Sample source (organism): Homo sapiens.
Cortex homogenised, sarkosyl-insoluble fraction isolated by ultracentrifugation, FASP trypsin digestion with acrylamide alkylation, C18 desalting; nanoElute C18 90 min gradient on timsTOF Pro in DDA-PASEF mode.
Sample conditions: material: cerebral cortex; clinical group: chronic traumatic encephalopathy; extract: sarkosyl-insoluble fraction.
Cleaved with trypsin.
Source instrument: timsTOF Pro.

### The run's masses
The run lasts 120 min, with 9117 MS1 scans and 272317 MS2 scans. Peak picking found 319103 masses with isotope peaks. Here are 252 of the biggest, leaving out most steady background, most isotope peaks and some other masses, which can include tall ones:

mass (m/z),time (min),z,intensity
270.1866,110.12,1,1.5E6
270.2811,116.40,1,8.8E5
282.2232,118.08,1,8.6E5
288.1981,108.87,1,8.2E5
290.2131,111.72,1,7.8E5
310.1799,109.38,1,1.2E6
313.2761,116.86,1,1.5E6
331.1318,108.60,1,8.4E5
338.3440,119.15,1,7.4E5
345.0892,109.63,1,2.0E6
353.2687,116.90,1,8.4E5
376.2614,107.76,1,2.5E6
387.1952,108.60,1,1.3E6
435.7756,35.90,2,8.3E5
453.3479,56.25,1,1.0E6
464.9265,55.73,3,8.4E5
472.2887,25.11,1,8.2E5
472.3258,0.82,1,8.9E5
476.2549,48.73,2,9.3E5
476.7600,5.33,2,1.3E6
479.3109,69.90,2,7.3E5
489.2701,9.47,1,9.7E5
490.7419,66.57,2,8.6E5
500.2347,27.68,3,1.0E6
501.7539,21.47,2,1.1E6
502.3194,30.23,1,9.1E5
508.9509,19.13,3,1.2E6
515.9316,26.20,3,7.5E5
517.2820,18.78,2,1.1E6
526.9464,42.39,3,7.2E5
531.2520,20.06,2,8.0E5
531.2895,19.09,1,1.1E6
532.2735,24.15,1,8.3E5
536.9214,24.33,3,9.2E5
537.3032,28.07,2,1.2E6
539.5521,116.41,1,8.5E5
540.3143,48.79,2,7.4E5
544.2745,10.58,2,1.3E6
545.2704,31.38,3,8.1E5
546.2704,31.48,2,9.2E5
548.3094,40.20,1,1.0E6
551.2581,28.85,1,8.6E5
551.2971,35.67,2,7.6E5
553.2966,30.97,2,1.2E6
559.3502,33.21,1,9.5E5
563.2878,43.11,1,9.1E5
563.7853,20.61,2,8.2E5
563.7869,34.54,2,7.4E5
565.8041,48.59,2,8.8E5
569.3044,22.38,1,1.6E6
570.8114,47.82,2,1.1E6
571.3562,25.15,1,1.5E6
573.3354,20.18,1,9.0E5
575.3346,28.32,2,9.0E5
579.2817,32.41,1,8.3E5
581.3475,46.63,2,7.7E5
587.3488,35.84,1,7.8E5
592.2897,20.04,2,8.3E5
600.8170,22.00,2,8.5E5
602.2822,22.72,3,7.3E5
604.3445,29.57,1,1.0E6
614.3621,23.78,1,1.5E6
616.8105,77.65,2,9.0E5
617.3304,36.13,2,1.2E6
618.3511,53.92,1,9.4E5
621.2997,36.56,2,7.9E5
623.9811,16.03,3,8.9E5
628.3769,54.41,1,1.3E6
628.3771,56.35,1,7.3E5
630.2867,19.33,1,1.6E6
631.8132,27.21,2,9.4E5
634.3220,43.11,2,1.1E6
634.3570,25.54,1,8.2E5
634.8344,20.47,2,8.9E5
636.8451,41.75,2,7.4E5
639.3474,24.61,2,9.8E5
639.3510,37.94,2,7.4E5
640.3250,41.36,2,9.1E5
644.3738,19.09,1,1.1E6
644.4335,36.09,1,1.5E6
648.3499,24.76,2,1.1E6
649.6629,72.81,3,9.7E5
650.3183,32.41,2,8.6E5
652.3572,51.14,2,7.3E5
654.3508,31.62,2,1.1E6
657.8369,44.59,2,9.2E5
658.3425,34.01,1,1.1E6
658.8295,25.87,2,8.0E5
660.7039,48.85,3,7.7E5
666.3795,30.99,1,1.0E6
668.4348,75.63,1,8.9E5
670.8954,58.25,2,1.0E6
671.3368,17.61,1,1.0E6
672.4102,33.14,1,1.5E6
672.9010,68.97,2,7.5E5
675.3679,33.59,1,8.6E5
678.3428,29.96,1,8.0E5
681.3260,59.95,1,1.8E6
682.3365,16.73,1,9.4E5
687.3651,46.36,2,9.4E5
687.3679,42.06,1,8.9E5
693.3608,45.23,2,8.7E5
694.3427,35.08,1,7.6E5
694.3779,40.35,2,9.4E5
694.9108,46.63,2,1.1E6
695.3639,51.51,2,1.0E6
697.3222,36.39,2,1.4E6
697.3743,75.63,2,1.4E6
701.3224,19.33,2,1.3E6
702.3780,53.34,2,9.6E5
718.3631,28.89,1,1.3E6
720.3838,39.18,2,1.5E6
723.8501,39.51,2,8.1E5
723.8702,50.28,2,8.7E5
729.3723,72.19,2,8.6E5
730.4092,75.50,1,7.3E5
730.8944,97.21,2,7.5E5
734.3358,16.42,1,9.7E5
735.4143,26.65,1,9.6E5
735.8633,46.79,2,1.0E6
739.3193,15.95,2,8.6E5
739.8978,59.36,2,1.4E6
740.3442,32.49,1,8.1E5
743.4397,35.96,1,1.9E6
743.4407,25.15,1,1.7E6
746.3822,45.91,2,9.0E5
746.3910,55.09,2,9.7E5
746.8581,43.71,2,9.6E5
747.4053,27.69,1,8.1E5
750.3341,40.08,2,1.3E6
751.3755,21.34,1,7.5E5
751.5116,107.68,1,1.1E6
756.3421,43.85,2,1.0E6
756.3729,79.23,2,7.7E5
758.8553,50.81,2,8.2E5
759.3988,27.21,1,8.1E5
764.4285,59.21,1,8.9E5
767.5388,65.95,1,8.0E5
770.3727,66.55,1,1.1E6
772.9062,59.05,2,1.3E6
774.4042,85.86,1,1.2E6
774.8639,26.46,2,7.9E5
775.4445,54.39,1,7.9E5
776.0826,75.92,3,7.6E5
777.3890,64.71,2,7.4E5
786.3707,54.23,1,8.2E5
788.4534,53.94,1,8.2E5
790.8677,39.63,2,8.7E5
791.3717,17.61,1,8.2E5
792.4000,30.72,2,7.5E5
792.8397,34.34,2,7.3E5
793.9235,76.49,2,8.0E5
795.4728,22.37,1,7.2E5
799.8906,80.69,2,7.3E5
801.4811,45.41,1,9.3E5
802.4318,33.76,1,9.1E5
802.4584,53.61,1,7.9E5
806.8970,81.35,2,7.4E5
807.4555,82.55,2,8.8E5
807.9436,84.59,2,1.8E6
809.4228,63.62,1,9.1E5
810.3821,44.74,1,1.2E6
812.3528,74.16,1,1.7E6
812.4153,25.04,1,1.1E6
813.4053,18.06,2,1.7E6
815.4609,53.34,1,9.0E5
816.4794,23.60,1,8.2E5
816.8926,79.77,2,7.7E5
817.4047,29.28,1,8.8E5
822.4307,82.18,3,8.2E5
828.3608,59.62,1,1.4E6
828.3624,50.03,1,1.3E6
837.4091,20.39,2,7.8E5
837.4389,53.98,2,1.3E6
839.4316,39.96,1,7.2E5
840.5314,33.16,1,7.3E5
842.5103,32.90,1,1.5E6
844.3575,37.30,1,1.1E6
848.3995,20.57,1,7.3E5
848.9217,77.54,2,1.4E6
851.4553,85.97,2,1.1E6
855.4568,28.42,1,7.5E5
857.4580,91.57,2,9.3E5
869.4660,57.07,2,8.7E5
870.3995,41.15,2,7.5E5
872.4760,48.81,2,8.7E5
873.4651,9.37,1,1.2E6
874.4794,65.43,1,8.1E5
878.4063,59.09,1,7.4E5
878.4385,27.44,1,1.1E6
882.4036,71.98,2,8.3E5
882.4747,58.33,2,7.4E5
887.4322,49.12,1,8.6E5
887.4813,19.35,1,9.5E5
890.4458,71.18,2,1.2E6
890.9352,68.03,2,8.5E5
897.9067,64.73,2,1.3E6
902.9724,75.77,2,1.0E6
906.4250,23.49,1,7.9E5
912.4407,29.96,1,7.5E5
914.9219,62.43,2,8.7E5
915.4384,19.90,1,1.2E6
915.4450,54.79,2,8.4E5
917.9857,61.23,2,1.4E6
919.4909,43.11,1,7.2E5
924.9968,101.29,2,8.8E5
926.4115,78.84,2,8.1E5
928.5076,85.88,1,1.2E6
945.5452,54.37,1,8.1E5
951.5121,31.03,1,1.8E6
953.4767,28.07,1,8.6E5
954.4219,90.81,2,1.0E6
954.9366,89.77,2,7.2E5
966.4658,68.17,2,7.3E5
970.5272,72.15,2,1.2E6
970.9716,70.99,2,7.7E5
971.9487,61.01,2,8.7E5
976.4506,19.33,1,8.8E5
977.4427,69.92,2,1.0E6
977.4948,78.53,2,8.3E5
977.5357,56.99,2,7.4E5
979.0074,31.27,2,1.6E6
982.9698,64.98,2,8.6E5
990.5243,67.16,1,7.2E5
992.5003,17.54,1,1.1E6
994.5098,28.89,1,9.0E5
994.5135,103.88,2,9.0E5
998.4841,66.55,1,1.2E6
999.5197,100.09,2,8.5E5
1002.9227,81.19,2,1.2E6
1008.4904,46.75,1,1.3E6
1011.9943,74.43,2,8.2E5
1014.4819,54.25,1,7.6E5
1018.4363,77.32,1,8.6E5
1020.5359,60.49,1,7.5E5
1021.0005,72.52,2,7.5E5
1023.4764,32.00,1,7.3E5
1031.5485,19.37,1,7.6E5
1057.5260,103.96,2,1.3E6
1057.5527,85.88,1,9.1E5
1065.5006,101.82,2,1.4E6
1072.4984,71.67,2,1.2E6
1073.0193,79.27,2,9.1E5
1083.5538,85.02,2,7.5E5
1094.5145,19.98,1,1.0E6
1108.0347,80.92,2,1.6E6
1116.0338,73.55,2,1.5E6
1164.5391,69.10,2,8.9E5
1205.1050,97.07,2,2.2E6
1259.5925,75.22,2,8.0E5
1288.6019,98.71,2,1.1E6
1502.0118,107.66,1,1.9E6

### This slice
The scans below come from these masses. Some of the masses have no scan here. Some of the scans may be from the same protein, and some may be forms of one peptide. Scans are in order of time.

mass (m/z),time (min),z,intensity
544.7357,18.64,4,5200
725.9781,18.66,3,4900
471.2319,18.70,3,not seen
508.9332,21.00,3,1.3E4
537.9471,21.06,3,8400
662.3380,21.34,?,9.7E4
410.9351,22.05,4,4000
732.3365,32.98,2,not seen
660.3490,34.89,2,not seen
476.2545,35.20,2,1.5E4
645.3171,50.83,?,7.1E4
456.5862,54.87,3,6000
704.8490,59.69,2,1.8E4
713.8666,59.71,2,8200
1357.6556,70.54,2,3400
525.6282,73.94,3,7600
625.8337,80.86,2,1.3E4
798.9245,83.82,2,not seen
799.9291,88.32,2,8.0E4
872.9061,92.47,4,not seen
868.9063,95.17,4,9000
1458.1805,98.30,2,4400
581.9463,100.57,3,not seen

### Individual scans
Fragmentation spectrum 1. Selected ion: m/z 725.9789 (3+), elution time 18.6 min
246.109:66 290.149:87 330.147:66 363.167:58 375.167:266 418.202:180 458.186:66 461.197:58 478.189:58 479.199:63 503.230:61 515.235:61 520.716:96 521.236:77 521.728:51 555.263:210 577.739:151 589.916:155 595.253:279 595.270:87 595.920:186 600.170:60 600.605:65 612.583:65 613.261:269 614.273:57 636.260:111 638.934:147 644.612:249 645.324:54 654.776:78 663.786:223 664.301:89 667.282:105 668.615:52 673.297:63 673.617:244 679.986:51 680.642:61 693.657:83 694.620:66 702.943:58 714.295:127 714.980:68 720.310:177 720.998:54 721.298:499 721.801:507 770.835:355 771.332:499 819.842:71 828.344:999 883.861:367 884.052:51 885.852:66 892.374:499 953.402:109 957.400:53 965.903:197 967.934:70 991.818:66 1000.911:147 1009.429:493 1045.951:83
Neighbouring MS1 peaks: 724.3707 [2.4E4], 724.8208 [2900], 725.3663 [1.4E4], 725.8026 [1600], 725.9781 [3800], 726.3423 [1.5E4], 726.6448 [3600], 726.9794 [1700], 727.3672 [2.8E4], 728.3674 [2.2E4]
Peak identities: 290.149 [y2 +DR]; 418.202 [y3 +Q]; 555.263 [y4 +H]; 953.402 [y7 +SC[Propionamide]H]; 520.716 [y8 2+ +S]; 577.739 [y9 2+ +N]; 613.261 [y10 2+ +A]; 663.786 [y11 2+ +T]; 721.298 [y12 2+ +D]; 770.835 [y13 2+ +V]; 828.344 [y14 2+ +D]; 892.374 [y15 2+ +Q]; 965.903 [y16 2+ +F]; 1009.429 [y17 2+ +S]; 246.109 [b3 +SAS]; 521.236 [b5 +FQ]; 636.260 [b6 +D]; 654.776 [y11-H2O 2+]; 819.842 [y14-NH3 2+]; 883.861 [y15-NH3 2+]; 957.400 [y16-NH3 2+]; 1000.911 [y17-NH3 2+]; 375.167 [b4-H2O]; 503.230 [b5-H2O]; 720.310 [parent-NH3 3+]; 363.167 [int SFQ]; 458.186 [int QDVD]; 721.801 [y12 2+ iso1]; 771.332 [y13 2+ iso1]
Interpretation: SASFQDVDTANSSC[Propionamide]HHQDR (firm, 99%)

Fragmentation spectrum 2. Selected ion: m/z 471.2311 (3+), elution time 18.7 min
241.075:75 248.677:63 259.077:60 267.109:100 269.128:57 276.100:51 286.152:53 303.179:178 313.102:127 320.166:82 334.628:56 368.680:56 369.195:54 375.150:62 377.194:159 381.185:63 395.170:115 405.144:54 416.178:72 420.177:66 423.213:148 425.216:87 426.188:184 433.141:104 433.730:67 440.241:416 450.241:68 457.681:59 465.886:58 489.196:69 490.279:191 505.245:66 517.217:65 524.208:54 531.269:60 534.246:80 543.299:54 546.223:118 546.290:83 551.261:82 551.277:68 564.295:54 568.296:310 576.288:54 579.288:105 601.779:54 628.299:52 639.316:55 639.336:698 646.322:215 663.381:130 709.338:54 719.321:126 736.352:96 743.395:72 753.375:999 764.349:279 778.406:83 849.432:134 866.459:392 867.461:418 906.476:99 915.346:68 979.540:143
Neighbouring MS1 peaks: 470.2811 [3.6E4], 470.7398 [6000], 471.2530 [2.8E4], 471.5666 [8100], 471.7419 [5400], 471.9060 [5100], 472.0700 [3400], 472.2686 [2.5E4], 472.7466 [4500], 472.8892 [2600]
Peak identities: 303.179 [y2 +QR]; 440.241 [y3 +H]; 568.296 [y4 +Q]; 639.336 [y5 +A]; 320.166 [y5 2+]; 753.375 [y6 +N]; 377.194 [y6 2+]; 866.459 [y7 +L]; 433.730 [y7 2+]; 979.540 [y8 +L]; 490.279 [y8 2+]; 433.141 [b3 +C[Propionamide]EE]; 546.223 [b4 +L]; 286.152 [y2-NH3]; 423.213 [y3-NH3]; 551.261 [y4-NH3]; 736.352 [y6-NH3]; 368.680 [y6-NH3 2+]; 849.432 [y7-NH3]; 425.216 [y7-NH3 2+]; 546.290 [y9-NH3 2+]; 276.100 [a2]; 405.144 [a3]; 867.461 [y7 iso1]
Interpretation: C[Propionamide]EELLNAQHQR (firm, 99%)

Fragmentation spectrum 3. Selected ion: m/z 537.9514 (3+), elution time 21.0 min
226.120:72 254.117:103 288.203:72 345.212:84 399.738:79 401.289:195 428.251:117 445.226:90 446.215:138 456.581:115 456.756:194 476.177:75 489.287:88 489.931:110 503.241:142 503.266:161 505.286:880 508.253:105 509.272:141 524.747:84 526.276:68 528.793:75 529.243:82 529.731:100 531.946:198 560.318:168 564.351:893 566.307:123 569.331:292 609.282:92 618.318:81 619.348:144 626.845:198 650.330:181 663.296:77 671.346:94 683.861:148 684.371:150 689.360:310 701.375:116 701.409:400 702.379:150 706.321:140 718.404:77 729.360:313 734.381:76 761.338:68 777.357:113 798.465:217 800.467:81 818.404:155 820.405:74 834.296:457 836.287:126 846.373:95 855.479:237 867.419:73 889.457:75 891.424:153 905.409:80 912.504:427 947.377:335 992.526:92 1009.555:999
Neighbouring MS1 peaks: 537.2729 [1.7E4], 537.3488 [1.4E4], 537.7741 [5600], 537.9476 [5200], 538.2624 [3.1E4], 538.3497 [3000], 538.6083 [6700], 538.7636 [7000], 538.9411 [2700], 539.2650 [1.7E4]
Peak identities: 288.203 [y2 +LR]; 401.289 [y3 +I]; 564.351 [y4 +Y]; 701.409 [y5 +H]; 798.465 [y6 +P]; 399.738 [y6 2+]; 855.479 [y7 +G]; 428.251 [y7 2+]; 912.504 [y8 +G]; 456.756 [y8 2+]; 1009.555 [y9 +P]; 505.286 [y9 2+]; 569.331 [y10 2+ +K]; 626.845 [y11 2+ +D]; 683.861 [y12 2+ +N]; 734.381 [y13 2+ +T]; 489.931 [y13 3+]; 524.747 [b11 2+]; 684.371 [y5-NH3]; 992.526 [y9-NH3]; 531.946 [parent-H2O 3+]; 446.215 [int PGGPH]; 609.282 [int PGGPHY]
Interpretation: SGTNDKPGGPHYILR (firm, 99%)

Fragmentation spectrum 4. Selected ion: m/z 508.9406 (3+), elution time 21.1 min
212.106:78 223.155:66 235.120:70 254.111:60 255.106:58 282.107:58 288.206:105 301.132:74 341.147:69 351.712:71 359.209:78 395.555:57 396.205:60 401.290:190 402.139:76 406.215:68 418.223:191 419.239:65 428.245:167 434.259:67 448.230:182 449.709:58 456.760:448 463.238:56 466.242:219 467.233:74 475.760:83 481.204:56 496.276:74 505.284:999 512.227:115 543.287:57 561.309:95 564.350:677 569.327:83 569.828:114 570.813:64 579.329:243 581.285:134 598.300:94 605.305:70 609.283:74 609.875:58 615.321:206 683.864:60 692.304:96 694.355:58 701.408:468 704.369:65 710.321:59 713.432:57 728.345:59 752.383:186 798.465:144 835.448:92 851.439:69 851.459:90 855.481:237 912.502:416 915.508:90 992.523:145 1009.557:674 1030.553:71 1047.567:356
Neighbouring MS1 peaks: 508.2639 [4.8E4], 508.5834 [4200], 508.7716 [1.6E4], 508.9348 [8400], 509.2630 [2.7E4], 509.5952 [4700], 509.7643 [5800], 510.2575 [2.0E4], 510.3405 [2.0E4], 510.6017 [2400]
Against scan 3, this peptide measures about 87.03 Da lighter. Recurring here: scan 3's y7, y7 2+, y8, y8 2+, y9, y9 2+, y10 2+ and y12 2+.
Peak identities: 288.206 [y2 +LR]; 401.290 [y3 +I]; 564.350 [y4 +Y]; 701.408 [y5 +H]; 798.465 [y6 +P]; 855.481 [y7 +G]; 428.245 [y7 2+]; 912.502 [y8 +G]; 456.760 [y8 2+]; 1009.557 [y9 +P]; 505.284 [y9 2+]; 569.327 [y10 2+ +K]; 683.864 [y12 2+ +ND]; 992.523 [y9-NH3]; 255.106 [b3-H2O]; 710.321 [b8-NH3]; 235.120 [int PH]; 569.828 [y10 2+ iso1]
Interpretation: GTNDKPGGPHYILR (firm, 99%)

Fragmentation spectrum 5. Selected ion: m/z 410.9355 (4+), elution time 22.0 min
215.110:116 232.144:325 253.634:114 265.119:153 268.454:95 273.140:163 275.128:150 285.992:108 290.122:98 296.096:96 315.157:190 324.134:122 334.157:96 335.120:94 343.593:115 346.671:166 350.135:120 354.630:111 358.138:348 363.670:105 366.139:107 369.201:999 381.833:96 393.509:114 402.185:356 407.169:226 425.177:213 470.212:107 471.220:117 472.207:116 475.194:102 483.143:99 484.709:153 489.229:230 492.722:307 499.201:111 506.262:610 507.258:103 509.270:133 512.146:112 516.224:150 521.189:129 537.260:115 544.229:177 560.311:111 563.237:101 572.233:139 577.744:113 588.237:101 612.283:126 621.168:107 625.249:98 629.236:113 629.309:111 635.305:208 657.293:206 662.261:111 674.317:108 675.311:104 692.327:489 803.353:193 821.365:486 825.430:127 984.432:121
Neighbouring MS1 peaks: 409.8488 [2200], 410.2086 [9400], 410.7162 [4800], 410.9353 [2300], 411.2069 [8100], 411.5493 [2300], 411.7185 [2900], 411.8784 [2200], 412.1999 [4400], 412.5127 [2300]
Peak identities: 232.144 [y2 +GR]; 369.201 [y3 +H]; 506.262 [y4 +H]; 253.634 [y4 2+]; 635.305 [y5 +E]; 692.327 [y6 +G]; 346.671 [y6 2+]; 821.365 [y7 +E]; 984.432 [y8 +Y]; 492.722 [y8 2+]; 471.220 [b4]; 657.293 [b5 +W]; 215.110 [y2-NH3]; 489.229 [y4-NH3]; 674.317 [y6-H2O]; 675.311 [y6-NH3]; 803.353 [y7-H2O]; 402.185 [y7-H2O 2+]; 629.309 [a5]; 275.128 [int HH]; 324.134 [int GEH]; 350.135 [int YEG]; 358.138 [int DQN]
Interpretation: IDQNWYEGEHHGR (firm, 99%)

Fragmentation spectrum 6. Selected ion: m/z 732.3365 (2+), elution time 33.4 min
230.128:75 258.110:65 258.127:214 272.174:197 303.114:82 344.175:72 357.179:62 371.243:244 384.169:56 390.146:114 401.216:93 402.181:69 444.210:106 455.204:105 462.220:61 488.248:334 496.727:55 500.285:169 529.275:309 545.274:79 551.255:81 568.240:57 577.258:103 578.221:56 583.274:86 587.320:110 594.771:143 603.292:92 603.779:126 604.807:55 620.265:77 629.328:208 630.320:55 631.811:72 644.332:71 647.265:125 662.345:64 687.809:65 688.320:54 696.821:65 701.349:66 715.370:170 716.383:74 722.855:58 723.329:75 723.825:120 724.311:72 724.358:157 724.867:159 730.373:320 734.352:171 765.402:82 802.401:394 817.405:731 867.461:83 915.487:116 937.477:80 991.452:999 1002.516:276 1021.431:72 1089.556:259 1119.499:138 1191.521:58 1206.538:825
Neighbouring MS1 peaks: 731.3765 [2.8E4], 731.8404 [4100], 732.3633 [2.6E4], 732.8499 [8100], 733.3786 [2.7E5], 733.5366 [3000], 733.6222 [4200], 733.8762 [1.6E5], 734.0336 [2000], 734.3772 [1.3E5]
Peak identities: 272.174 [y2 +PR]; 371.243 [y3 +V]; 500.285 [y4 +E]; 629.328 [y5 +E]; 730.373 [y6 +T]; 817.405 [y7 +S]; 991.452 [y8 +C[Propionamide]]; 1119.499 [y9 +Q]; 1206.538 [y10 +S]; 603.779 [y10 2+]; 696.821 [y11 2+ +W]; 258.127 [b2 +AW]; 647.265 [b5 +SQC[Propionamide]]; 357.179 [y6-NH3 2+]; 551.255 [y9-H2O 2+]; 594.771 [y10-H2O 2+]; 687.809 [y11-H2O 2+]; 455.204 [b4-H2O]; 230.128 [a2]; 723.329 [parent-H2O 2+]; 723.825 [parent-NH3 2+]; 303.114 [int QC[Propionamide]]; 384.169 [int WSQ-H2O]; 390.146 [int SQC[Propionamide]]; 402.181 [int WSQ]
Interpretation: AWSQC[Propionamide]STEEVPR (firm, 99%)

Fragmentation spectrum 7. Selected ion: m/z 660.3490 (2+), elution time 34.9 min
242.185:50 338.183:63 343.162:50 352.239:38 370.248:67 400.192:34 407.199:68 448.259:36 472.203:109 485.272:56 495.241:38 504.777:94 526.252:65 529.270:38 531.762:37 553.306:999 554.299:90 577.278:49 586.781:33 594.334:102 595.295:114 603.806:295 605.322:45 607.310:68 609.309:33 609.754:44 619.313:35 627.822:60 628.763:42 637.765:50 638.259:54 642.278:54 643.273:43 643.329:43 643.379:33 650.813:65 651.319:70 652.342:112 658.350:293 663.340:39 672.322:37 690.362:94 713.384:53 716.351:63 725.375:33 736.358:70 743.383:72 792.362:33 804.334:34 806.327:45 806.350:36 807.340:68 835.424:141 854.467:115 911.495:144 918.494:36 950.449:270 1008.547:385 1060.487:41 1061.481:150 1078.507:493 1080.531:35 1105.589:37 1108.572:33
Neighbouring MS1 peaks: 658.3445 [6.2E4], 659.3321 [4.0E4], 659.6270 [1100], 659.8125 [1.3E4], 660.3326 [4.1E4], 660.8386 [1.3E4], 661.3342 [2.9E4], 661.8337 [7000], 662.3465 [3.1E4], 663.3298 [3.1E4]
Peak identities: 407.199 [y3 +MEK]; 607.310 [y5 +SL]; 736.358 [y6 +E]; 835.424 [y7 +V]; 950.449 [y8 +D]; 1078.507 [y9 +Q]; 603.806 [y10 2+ +K]; 242.185 [b2 +IK]; 370.248 [b3 +Q]; 485.272 [b4 +D]; 713.384 [b6 +VE]; 1060.487 [y9-H2O]; 1061.481 [y9-NH3]; 595.295 [y10-NH3 2+]; 352.239 [b3-H2O]; 343.162 [int QDV]; 472.203 [int QDVE]
Interpretation: IKQDVESLMEK (firm, 99%)

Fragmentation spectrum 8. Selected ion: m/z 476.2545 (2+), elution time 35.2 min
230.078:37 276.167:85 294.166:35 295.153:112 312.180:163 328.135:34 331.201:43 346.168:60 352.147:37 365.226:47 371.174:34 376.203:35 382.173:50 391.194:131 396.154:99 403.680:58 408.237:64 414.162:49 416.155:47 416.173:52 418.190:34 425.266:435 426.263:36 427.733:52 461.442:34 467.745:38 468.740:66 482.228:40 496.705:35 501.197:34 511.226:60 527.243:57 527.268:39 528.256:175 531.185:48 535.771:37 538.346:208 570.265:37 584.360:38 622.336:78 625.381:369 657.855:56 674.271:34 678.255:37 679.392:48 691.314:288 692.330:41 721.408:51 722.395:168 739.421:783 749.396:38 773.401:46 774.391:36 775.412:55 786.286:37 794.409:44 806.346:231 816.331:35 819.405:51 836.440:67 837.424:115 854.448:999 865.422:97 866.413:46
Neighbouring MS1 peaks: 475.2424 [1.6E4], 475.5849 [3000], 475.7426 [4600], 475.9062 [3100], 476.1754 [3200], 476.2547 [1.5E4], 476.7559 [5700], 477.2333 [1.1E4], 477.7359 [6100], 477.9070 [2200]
Peak identities: 312.180 [y2 +HR]; 425.266 [y3 +L]; 538.346 [y4 +I]; 625.381 [y5 +S]; 739.421 [y6 +N]; 854.448 [y7 +D]; 427.733 [y7 2+]; 414.162 [b4]; 527.243 [b5 +I]; 294.166 [y2-H2O]; 295.153 [y2-NH3]; 408.237 [y3-NH3]; 721.408 [y6-H2O]; 722.395 [y6-NH3]; 836.440 [y7-H2O]; 837.424 [y7-NH3]; 396.154 [b4-H2O]; 467.745 [parent-NH3 2+]; 230.078 [int DN]
Interpretation: PDNSILHR (firm, 99%)

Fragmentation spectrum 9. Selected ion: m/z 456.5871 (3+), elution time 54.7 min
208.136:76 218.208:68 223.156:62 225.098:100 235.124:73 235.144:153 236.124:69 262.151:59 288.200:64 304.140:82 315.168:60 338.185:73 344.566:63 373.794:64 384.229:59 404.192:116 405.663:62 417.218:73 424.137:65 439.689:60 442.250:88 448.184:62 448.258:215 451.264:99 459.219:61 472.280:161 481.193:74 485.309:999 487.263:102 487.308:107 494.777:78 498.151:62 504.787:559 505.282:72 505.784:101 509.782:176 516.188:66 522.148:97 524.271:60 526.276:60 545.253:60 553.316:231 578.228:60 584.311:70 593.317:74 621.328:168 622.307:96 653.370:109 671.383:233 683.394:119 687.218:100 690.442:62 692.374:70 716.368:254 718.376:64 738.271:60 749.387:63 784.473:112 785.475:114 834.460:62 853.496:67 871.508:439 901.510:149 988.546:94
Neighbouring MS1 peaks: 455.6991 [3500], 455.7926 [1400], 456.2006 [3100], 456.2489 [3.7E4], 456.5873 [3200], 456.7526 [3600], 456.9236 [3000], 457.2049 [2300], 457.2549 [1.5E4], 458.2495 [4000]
Peak identities: 485.309 [y4]; 671.383 [y5 +W]; 784.473 [y6 +L]; 871.508 [y7 +S]; 504.787 [y8 2+ +H]; 553.316 [y9 2+ +P]; 384.229 [y6-NH3 2+]; 853.496 [y7-H2O]; 235.144 [a2]; 338.185 [int HSL]; 785.475 [y6 iso1]
Interpretation: YVPHSLWPQIK (firm, 99%)

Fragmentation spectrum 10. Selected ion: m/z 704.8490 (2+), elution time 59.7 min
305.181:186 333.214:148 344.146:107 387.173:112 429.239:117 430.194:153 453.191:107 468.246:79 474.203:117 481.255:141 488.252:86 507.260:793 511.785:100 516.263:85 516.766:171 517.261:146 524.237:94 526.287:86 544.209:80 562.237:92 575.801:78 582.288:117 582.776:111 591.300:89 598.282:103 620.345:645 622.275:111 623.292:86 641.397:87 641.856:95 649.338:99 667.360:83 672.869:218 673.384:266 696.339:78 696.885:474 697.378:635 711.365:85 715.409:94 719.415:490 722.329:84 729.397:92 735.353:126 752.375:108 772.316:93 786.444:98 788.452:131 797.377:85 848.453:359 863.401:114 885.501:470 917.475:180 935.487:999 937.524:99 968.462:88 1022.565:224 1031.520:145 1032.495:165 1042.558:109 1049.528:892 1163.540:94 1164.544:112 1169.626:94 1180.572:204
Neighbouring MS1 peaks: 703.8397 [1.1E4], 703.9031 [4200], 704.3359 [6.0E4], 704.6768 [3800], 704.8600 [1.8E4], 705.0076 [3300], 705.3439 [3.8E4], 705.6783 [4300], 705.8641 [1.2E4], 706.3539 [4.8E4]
Peak identities: 333.214 [y3 +SVK]; 507.260 [y4 +C[Propionamide]]; 620.345 [y5 +I]; 719.415 [y6 +V]; 848.453 [y7 +E]; 935.487 [y8 +S]; 468.246 [y8 2+]; 1049.528 [y9 +N]; 1180.572 [y10 +M]; 474.203 [b4]; 917.475 [y8-H2O]; 1031.520 [y9-H2O]; 1032.495 [y9-NH3]; 516.263 [y9-H2O 2+]; 1163.540 [y10-NH3]; 544.209 [b5-NH3]; 772.316 [b7-NH3]; 696.339 [parent-NH3 2+]; 430.194 [int NSEV]; 1164.544 [y10-NH3 iso1]
Interpretation: DLMNSEVIC[Propionamide]SVK (firm, 99%)

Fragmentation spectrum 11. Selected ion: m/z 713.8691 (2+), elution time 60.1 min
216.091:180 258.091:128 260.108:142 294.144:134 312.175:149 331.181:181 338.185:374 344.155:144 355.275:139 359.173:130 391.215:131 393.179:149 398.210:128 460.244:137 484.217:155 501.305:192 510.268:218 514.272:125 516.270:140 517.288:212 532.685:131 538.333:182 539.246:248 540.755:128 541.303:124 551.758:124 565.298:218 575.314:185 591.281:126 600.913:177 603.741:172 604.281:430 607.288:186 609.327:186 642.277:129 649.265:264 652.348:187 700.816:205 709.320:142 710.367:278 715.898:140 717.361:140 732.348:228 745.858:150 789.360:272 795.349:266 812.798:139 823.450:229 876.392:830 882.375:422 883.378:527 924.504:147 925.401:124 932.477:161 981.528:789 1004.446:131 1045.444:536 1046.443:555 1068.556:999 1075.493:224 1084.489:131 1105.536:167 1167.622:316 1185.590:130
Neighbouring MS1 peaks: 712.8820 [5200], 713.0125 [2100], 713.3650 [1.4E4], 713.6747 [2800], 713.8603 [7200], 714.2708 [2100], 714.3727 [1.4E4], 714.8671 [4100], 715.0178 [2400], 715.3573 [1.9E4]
Peak identities: 609.327 [y5]; 710.367 [y6 +T]; 823.450 [y7 +L]; 924.504 [y8 +T]; 981.528 [y9 +G]; 1068.556 [y10 +S]; 1167.622 [y11 +V]; 260.108 [b3 +MGA]; 359.173 [b4 +V]; 604.281 [b7 +SGT]; 717.361 [b8 +L]; 575.314 [y11-H2O 2+]; 331.181 [a4]
Interpretation: MGAVSGTLTVTDFK (firm, 99%)

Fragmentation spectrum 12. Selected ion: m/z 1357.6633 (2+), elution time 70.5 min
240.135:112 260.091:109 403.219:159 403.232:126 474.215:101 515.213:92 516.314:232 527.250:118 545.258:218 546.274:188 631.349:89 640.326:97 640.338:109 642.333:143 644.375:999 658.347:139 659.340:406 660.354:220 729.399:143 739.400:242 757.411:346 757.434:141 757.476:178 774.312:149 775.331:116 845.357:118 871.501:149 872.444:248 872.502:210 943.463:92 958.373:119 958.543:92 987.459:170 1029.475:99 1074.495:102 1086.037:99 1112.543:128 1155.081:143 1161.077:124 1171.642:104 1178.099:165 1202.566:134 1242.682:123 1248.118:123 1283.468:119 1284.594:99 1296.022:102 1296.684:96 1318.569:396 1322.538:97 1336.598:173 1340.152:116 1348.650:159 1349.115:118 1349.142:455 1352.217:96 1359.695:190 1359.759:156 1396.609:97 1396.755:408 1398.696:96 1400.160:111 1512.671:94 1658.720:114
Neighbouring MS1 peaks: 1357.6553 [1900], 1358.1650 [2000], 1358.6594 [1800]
Peak identities: 403.232 [y3 +QQK]; 516.314 [y4 +L]; 644.375 [y5 +Q]; 871.501 [y7 +NI]; 958.543 [y8 +S]; 1171.642 [y10 +NV]; 1242.682 [y11 +A]; 1396.755 [y13 +PG]; 260.091 [b3 +SN[Deamidated]G]; 474.215 [b5 +TI]; 545.258 [b6 +A]; 658.347 [b7 +L]; 757.411 [b8 +V]; 872.444 [b9 +D]; 987.459 [b10 +D]; 1074.495 [b11 +S]; 1318.569 [b13 +ED]; 1112.543 [y21-NH3 2+]; 1248.118 [y24-NH3 2+]; 527.250 [b6-H2O]; 640.326 [b7-H2O]; 739.400 [b8-H2O]; 1348.650 [parent-H2O 2+]; 1349.142 [parent-NH3 2+]
Interpretation: SN[Deamidated]GTIALVDDSEDPGANVSNIQLQQK (good, 95%)

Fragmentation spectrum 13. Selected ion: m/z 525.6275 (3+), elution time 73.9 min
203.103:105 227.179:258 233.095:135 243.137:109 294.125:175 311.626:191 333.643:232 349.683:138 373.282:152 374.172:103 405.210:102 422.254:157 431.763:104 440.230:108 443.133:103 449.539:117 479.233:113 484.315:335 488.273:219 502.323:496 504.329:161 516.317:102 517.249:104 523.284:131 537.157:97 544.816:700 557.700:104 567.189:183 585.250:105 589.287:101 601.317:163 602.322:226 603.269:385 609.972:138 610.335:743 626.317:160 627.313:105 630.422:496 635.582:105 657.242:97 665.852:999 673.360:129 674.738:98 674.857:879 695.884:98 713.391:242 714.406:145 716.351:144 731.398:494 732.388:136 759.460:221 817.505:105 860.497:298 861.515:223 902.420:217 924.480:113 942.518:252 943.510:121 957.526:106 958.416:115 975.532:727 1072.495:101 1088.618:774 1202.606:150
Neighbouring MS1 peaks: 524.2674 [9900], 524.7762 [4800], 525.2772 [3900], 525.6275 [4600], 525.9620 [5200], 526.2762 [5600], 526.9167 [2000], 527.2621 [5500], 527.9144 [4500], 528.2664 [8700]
Peak identities: 373.282 [y3 +LLK]; 502.323 [y4 +E]; 630.422 [y5 +K]; 759.460 [y6 +E]; 860.497 [y7 +T]; 975.532 [y8 +D]; 488.273 [y8 2+]; 1088.618 [y9 +L]; 544.816 [y9 2+]; 610.335 [y10 2+ +M]; 674.857 [y11 2+ +E]; 731.398 [y12 2+ +L]; 227.179 [b2 +LL]; 1202.606 [b10]; 484.315 [y4-H2O]; 957.526 [y8-H2O]; 665.852 [y11-H2O 2+]; 374.172 [int LEM]
Interpretation: LLEMLDTEKELLK (firm, 99%)

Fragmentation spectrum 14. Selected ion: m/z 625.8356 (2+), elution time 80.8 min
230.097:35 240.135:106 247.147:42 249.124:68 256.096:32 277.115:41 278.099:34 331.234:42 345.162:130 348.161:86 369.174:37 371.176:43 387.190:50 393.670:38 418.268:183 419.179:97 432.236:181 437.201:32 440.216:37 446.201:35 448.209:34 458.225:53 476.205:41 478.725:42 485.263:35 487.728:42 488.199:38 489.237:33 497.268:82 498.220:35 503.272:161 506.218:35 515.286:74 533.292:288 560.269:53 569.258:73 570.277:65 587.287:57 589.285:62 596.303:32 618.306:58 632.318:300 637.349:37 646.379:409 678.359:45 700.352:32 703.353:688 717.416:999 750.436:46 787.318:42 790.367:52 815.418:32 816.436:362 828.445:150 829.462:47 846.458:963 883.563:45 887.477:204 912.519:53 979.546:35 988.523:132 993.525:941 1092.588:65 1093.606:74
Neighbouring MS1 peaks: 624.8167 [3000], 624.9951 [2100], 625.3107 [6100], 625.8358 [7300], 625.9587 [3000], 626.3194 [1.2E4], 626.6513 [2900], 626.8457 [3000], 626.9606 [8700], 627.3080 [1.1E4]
Peak identities: 331.234 [y3 +ALK]; 418.268 [y4 +S]; 533.292 [y5 +D]; 646.379 [y6 +L]; 717.416 [y7 +A]; 846.458 [y8 +E]; 993.525 [y9 +F]; 497.268 [y9 2+]; 1092.588 [y10 +V]; 515.286 [y5-H2O]; 828.445 [y8-H2O]; 240.135 [b3-H2O]; 587.287 [b6-H2O]; 247.147 [int VF]; 387.190 [int ALDS]
Interpretation: ASVFEALDSALK (firm, 99%)

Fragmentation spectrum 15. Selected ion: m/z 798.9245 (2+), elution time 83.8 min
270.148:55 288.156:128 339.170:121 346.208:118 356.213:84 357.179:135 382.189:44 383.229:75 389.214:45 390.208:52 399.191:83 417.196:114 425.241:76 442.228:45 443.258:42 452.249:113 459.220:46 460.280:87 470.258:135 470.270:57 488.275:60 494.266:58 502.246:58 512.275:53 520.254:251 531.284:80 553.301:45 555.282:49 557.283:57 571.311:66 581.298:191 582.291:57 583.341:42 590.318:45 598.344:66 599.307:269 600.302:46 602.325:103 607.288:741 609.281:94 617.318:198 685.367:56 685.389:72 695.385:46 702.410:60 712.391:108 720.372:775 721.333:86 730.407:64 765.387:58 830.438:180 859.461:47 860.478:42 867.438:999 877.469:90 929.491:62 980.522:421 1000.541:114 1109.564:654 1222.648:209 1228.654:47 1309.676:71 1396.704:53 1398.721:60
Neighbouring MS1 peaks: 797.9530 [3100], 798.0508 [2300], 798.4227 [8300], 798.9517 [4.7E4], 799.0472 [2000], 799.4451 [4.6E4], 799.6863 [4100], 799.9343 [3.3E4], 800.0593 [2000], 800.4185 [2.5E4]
Peak identities: 346.208 [y3 +AQK]; 520.254 [y4 +C[Propionamide]]; 607.288 [y5 +S]; 720.372 [y6 +L]; 867.438 [y7 +F]; 980.522 [y8 +L]; 1109.564 [y9 +E]; 555.282 [y9 2+]; 1222.648 [y10 +L]; 1309.676 [y11 +S]; 1396.704 [y12 +S]; 288.156 [b3 +SLS]; 488.275 [b5 +SL]; 617.318 [b6 +E]; 730.407 [b7 +L]; 877.469 [b8 +F]; 502.246 [y4-H2O]; 270.148 [b3-H2O]; 357.179 [b4-H2O]; 470.258 [b5-H2O]; 599.307 [b6-H2O]; 712.391 [b7-H2O]; 859.461 [b8-H2O]; 417.196 [int SSLE]
Interpretation: SLSSLELFLSC[Propionamide]AQK (firm, 99%)

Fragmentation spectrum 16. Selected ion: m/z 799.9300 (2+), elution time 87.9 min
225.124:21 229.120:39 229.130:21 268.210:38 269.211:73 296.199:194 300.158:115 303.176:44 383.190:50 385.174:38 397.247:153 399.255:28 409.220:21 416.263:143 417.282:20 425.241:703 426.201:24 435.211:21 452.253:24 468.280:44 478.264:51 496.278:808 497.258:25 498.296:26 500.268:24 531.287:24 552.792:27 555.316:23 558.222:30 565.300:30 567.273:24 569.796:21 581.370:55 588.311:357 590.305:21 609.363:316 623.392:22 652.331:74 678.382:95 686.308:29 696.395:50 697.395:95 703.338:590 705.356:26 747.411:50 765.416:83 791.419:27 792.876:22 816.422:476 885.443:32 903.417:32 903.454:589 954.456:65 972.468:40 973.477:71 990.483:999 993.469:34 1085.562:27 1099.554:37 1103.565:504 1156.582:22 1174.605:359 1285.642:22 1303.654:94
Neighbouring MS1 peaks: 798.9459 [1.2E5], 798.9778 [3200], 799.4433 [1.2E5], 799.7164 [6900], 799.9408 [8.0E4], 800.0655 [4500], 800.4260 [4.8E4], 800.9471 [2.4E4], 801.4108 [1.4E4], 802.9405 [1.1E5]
Peak identities: no ion series assigned
Interpretation: no confident match

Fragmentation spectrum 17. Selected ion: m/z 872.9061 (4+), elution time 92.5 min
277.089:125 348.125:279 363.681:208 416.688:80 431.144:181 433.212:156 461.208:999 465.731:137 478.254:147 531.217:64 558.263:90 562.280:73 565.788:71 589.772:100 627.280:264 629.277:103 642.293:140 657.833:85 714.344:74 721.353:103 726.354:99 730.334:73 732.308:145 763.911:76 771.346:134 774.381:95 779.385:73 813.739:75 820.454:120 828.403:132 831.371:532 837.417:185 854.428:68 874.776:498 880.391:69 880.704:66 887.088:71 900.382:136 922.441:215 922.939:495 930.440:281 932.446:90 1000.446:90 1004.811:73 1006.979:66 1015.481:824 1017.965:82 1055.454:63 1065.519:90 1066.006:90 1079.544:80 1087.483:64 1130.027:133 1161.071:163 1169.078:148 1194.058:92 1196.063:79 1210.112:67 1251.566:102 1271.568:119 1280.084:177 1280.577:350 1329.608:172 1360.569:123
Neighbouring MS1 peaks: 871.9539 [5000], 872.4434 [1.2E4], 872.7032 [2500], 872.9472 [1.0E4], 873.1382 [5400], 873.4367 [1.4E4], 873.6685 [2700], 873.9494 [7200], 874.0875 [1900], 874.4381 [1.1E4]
Peak identities: 478.254 [y4]; 721.353 [y12 2+]; 828.403 [y14 2+ +DV]; 922.441 [y16 2+ +TS]; 1015.481 [y17 2+ +W]; 1194.058 [y20 2+ +EEV]; 1251.566 [y21 2+ +D]; 1280.084 [y22 2+ +G]; 1329.608 [y23 2+ +V]; 277.089 [b2 +M[Oxidation]E]; 348.125 [b3 +A]; 461.208 [b4 +I]; 558.263 [b5 +P]; 732.308 [b6 +C[Propionamide]]; 831.371 [b7 +V]; 930.440 [b8 +V]; 1360.569 [b12]; 1006.979 [y17-NH3 2+]; 1271.568 [y22-NH3 2+]; 433.212 [a4]; 431.144 [int GDEE]; 642.293 [int PC[Propionamide]VVGD]; 1280.577 [y22 2+ iso1]
Interpretation: M[Oxidation]EAIPC[Propionamide]VVGDEEVWTSDVQYQVSPFNHGHK (firm, 99%)

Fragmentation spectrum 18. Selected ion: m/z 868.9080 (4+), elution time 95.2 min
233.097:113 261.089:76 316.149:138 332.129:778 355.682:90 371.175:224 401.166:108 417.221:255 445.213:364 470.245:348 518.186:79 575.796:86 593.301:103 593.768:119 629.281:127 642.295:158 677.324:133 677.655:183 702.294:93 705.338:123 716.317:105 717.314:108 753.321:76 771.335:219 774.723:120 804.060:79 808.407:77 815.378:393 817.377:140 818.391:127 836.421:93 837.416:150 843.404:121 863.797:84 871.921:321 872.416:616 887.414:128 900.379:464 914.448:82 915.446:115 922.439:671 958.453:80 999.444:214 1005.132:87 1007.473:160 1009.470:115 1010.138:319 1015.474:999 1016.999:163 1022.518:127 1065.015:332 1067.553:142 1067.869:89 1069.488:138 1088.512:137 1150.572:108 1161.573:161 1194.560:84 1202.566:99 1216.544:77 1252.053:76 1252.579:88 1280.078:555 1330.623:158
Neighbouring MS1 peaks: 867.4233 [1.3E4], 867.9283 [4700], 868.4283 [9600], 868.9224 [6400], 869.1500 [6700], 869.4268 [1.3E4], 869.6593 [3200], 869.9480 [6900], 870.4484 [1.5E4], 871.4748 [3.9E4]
Compared with scan 17, this peptide measures about 15.99 Da lighter. The peaks in common include scan 17's y16 2+, y17 2+ and y22 2+. Moved by the same mass: that scan's b3 to 332.129, b4 to 445.213, b6 to 716.317, b7 to 815.378, b8 to 914.448.
Peak identities: 836.421 [y7]; 1022.518 [y9 +VS]; 1150.572 [y10 +Q]; 575.796 [y10 2+]; 871.921 [y15 2+]; 922.439 [y16 2+ +T]; 1015.474 [y17 2+ +W]; 677.324 [y17 3+]; 1065.015 [y18 2+ +V]; 1280.078 [y22 2+]; 1010.138 [y26 3+]; 261.089 [b2 +ME]; 332.129 [b3 +A]; 445.213 [b4 +I]; 716.317 [b6 +PC[Propionamide]]; 815.378 [b7 +V]; 914.448 [b8 +V]; 233.097 [a2]; 371.175 [int PC[Propionamide]V]; 401.166 [int VGDE]; 470.245 [int PC[Propionamide]VV]; 642.295 [int PC[Propionamide]VVGD]; 677.655 [y17 3+ iso1]; 872.416 [y15 2+ iso1]
Interpretation: MEAIPC[Propionamide]VVGDEEVWTSDVQYQVSPFNHGHK (good, 90%)

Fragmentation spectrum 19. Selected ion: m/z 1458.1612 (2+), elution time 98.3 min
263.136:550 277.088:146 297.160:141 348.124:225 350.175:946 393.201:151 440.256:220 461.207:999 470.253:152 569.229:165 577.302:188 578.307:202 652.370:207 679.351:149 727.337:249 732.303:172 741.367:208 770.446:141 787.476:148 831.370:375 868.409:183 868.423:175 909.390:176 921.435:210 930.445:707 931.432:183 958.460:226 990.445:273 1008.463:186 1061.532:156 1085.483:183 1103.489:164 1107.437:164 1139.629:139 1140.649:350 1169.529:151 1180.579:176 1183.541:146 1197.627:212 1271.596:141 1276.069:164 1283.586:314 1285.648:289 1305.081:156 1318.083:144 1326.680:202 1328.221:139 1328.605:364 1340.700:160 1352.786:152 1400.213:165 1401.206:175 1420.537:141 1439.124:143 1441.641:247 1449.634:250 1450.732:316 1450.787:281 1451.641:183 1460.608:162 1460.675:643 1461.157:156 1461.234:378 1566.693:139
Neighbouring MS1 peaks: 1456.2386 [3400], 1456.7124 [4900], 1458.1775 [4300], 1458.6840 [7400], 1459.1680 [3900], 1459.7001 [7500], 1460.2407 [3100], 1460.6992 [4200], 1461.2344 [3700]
Against scan 17, the neutral mass is about 573.29 Da lighter. Recurring here: that scan's b2, b3, b4, b6, b7 and b8.
Peak identities: 263.136 [y2 +PF]; 350.175 [y3 +S]; 577.302 [y5 +QV]; 868.423 [y7 +QY]; 1169.529 [y10 +SDV]; 277.088 [b2 +M[Oxidation]E]; 348.124 [b3 +A]; 461.207 [b4 +I]; 732.303 [b6 +PC[Propionamide]]; 831.370 [b7 +V]; 930.445 [b8 +V]; 1441.641 [b13-H2O]; 1449.634 [parent-NH3 2+]
Interpretation: M[Oxidation]EAIPC[Propionamide]VVGDEEVWTSDVQYQVSPF (good, 90%)

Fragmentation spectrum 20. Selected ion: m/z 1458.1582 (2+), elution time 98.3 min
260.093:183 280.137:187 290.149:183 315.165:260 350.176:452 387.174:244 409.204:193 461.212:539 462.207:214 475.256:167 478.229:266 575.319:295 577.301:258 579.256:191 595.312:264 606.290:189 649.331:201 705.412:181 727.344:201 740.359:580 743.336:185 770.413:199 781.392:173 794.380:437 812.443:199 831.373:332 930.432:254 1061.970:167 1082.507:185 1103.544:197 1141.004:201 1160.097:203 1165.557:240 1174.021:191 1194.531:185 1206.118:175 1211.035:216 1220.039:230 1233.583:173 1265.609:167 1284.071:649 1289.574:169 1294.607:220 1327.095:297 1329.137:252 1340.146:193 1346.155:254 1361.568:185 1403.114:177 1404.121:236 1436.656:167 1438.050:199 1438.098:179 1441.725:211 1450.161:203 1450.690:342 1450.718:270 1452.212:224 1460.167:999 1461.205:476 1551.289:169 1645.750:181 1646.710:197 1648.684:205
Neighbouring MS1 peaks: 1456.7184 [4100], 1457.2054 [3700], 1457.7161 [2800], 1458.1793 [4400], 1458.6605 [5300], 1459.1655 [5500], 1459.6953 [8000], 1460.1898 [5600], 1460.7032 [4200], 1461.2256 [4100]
The same precursor as scan 19 and at about the same time. Shared peaks include that scan's b4, b7, b8, y3 and y5.
Peak identities: 350.176 [y3 +SPF]; 577.301 [y5 +QV]; 740.359 [y6 +Y]; 1082.507 [y9 +DVQ]; 461.212 [b4]; 831.373 [b7 +PC[Propionamide]V]; 930.432 [b8 +V]; 1645.750 [b14]
Interpretation: M[Oxidation]EAIPC[Propionamide]VVGDEEVWTSDVQYQVSPF (fair, 75%)

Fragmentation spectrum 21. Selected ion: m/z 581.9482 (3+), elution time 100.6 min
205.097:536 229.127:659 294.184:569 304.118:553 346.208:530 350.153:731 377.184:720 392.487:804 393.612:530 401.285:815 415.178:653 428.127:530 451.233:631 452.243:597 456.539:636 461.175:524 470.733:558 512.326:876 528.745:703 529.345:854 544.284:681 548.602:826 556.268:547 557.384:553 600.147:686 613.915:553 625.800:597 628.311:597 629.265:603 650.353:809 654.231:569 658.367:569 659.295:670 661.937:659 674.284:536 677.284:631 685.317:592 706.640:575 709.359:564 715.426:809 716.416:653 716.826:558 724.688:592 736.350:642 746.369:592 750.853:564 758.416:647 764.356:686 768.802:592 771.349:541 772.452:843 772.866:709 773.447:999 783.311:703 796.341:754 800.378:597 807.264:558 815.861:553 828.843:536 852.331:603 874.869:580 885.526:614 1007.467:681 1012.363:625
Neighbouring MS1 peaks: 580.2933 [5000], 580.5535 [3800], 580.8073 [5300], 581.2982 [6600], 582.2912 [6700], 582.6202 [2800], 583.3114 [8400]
Peak identities: no ion series assigned
Interpretation: unassigned

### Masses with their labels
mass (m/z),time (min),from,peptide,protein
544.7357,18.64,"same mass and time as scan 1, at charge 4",SASFQDVDTANSSC[Propionamide]HHQDR,SORBS2
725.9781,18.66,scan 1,SASFQDVDTANSSC[Propionamide]HHQDR,SORBS2
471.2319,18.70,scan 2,C[Propionamide]EELLNAQHQR,CCDC91
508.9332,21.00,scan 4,GTNDKPGGPHYILR,ALDH4A1
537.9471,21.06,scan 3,SGTNDKPGGPHYILR,ALDH4A1
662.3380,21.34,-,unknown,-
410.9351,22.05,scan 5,IDQNWYEGEHHGR,SORBS2 (or a close relative)
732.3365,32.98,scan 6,AWSQC[Propionamide]STEEVPR,SORBS2
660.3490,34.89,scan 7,IKQDVESLMEK,CCDC91
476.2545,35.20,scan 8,PDNSILHR,SORBS2
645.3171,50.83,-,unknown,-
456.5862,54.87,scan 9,YVPHSLWPQIK,ALDH4A1
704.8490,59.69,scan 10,DLMNSEVIC[Propionamide]SVK,SORBS2
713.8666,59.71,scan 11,MGAVSGTLTVTDFK,MTMR1
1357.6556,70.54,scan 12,SN[Deamidated]GTIALVDDSEDPGANVSNIQLQQK,CCDC91
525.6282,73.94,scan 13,LLEMLDTEKELLK,CCDC91
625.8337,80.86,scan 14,ASVFEALDSALK,SORBS2
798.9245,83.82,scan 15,SLSSLELFLSC[Propionamide]AQK,CCDC91
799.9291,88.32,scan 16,unknown,-
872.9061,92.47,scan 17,M[Oxidation]EAIPC[Propionamide]VVGDEEVWTSDVQYQVSPFNHGHK,ALDH4A1
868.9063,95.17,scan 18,MEAIPC[Propionamide]VVGDEEVWTSDVQYQVSPFNHGHK,ALDH4A1
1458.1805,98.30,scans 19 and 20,M[Oxidation]EAIPC[Propionamide]VVGDEEVWTSDVQYQVSPF,ALDH4A1
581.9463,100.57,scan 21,unknown,-

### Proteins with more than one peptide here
- Scans 1, 5, 6, 8, 10 and 14: 6 peptides of Sorbin and SH3 domain-containing protein 2 (SORBS2, O94875). These scans cover residues 463-474, 492-503, 725-736, 752-759, 811-829 and 896-908 of its 1100 residues. 1 of the peptides could also come from a close relative.
- Scans 2, 7, 12, 13 and 15: 5 peptides of Coiled-coil domain-containing protein 91 (CCDC91, Q7Z6B0). These scans cover residues 112-137, 155-165, 247-270 and 414-427 of its 441 residues.
- Scans 3, 4, 9, 17, 18 and 19: 5 peptides of Delta-1-pyrroline-5-carboxylate dehydrogenase, mitochondrial (ALDH4A1, P30038). These scans cover residues 61-90, 355-365 and 526-540 of its 563 residues. Scan 20 may belong here too.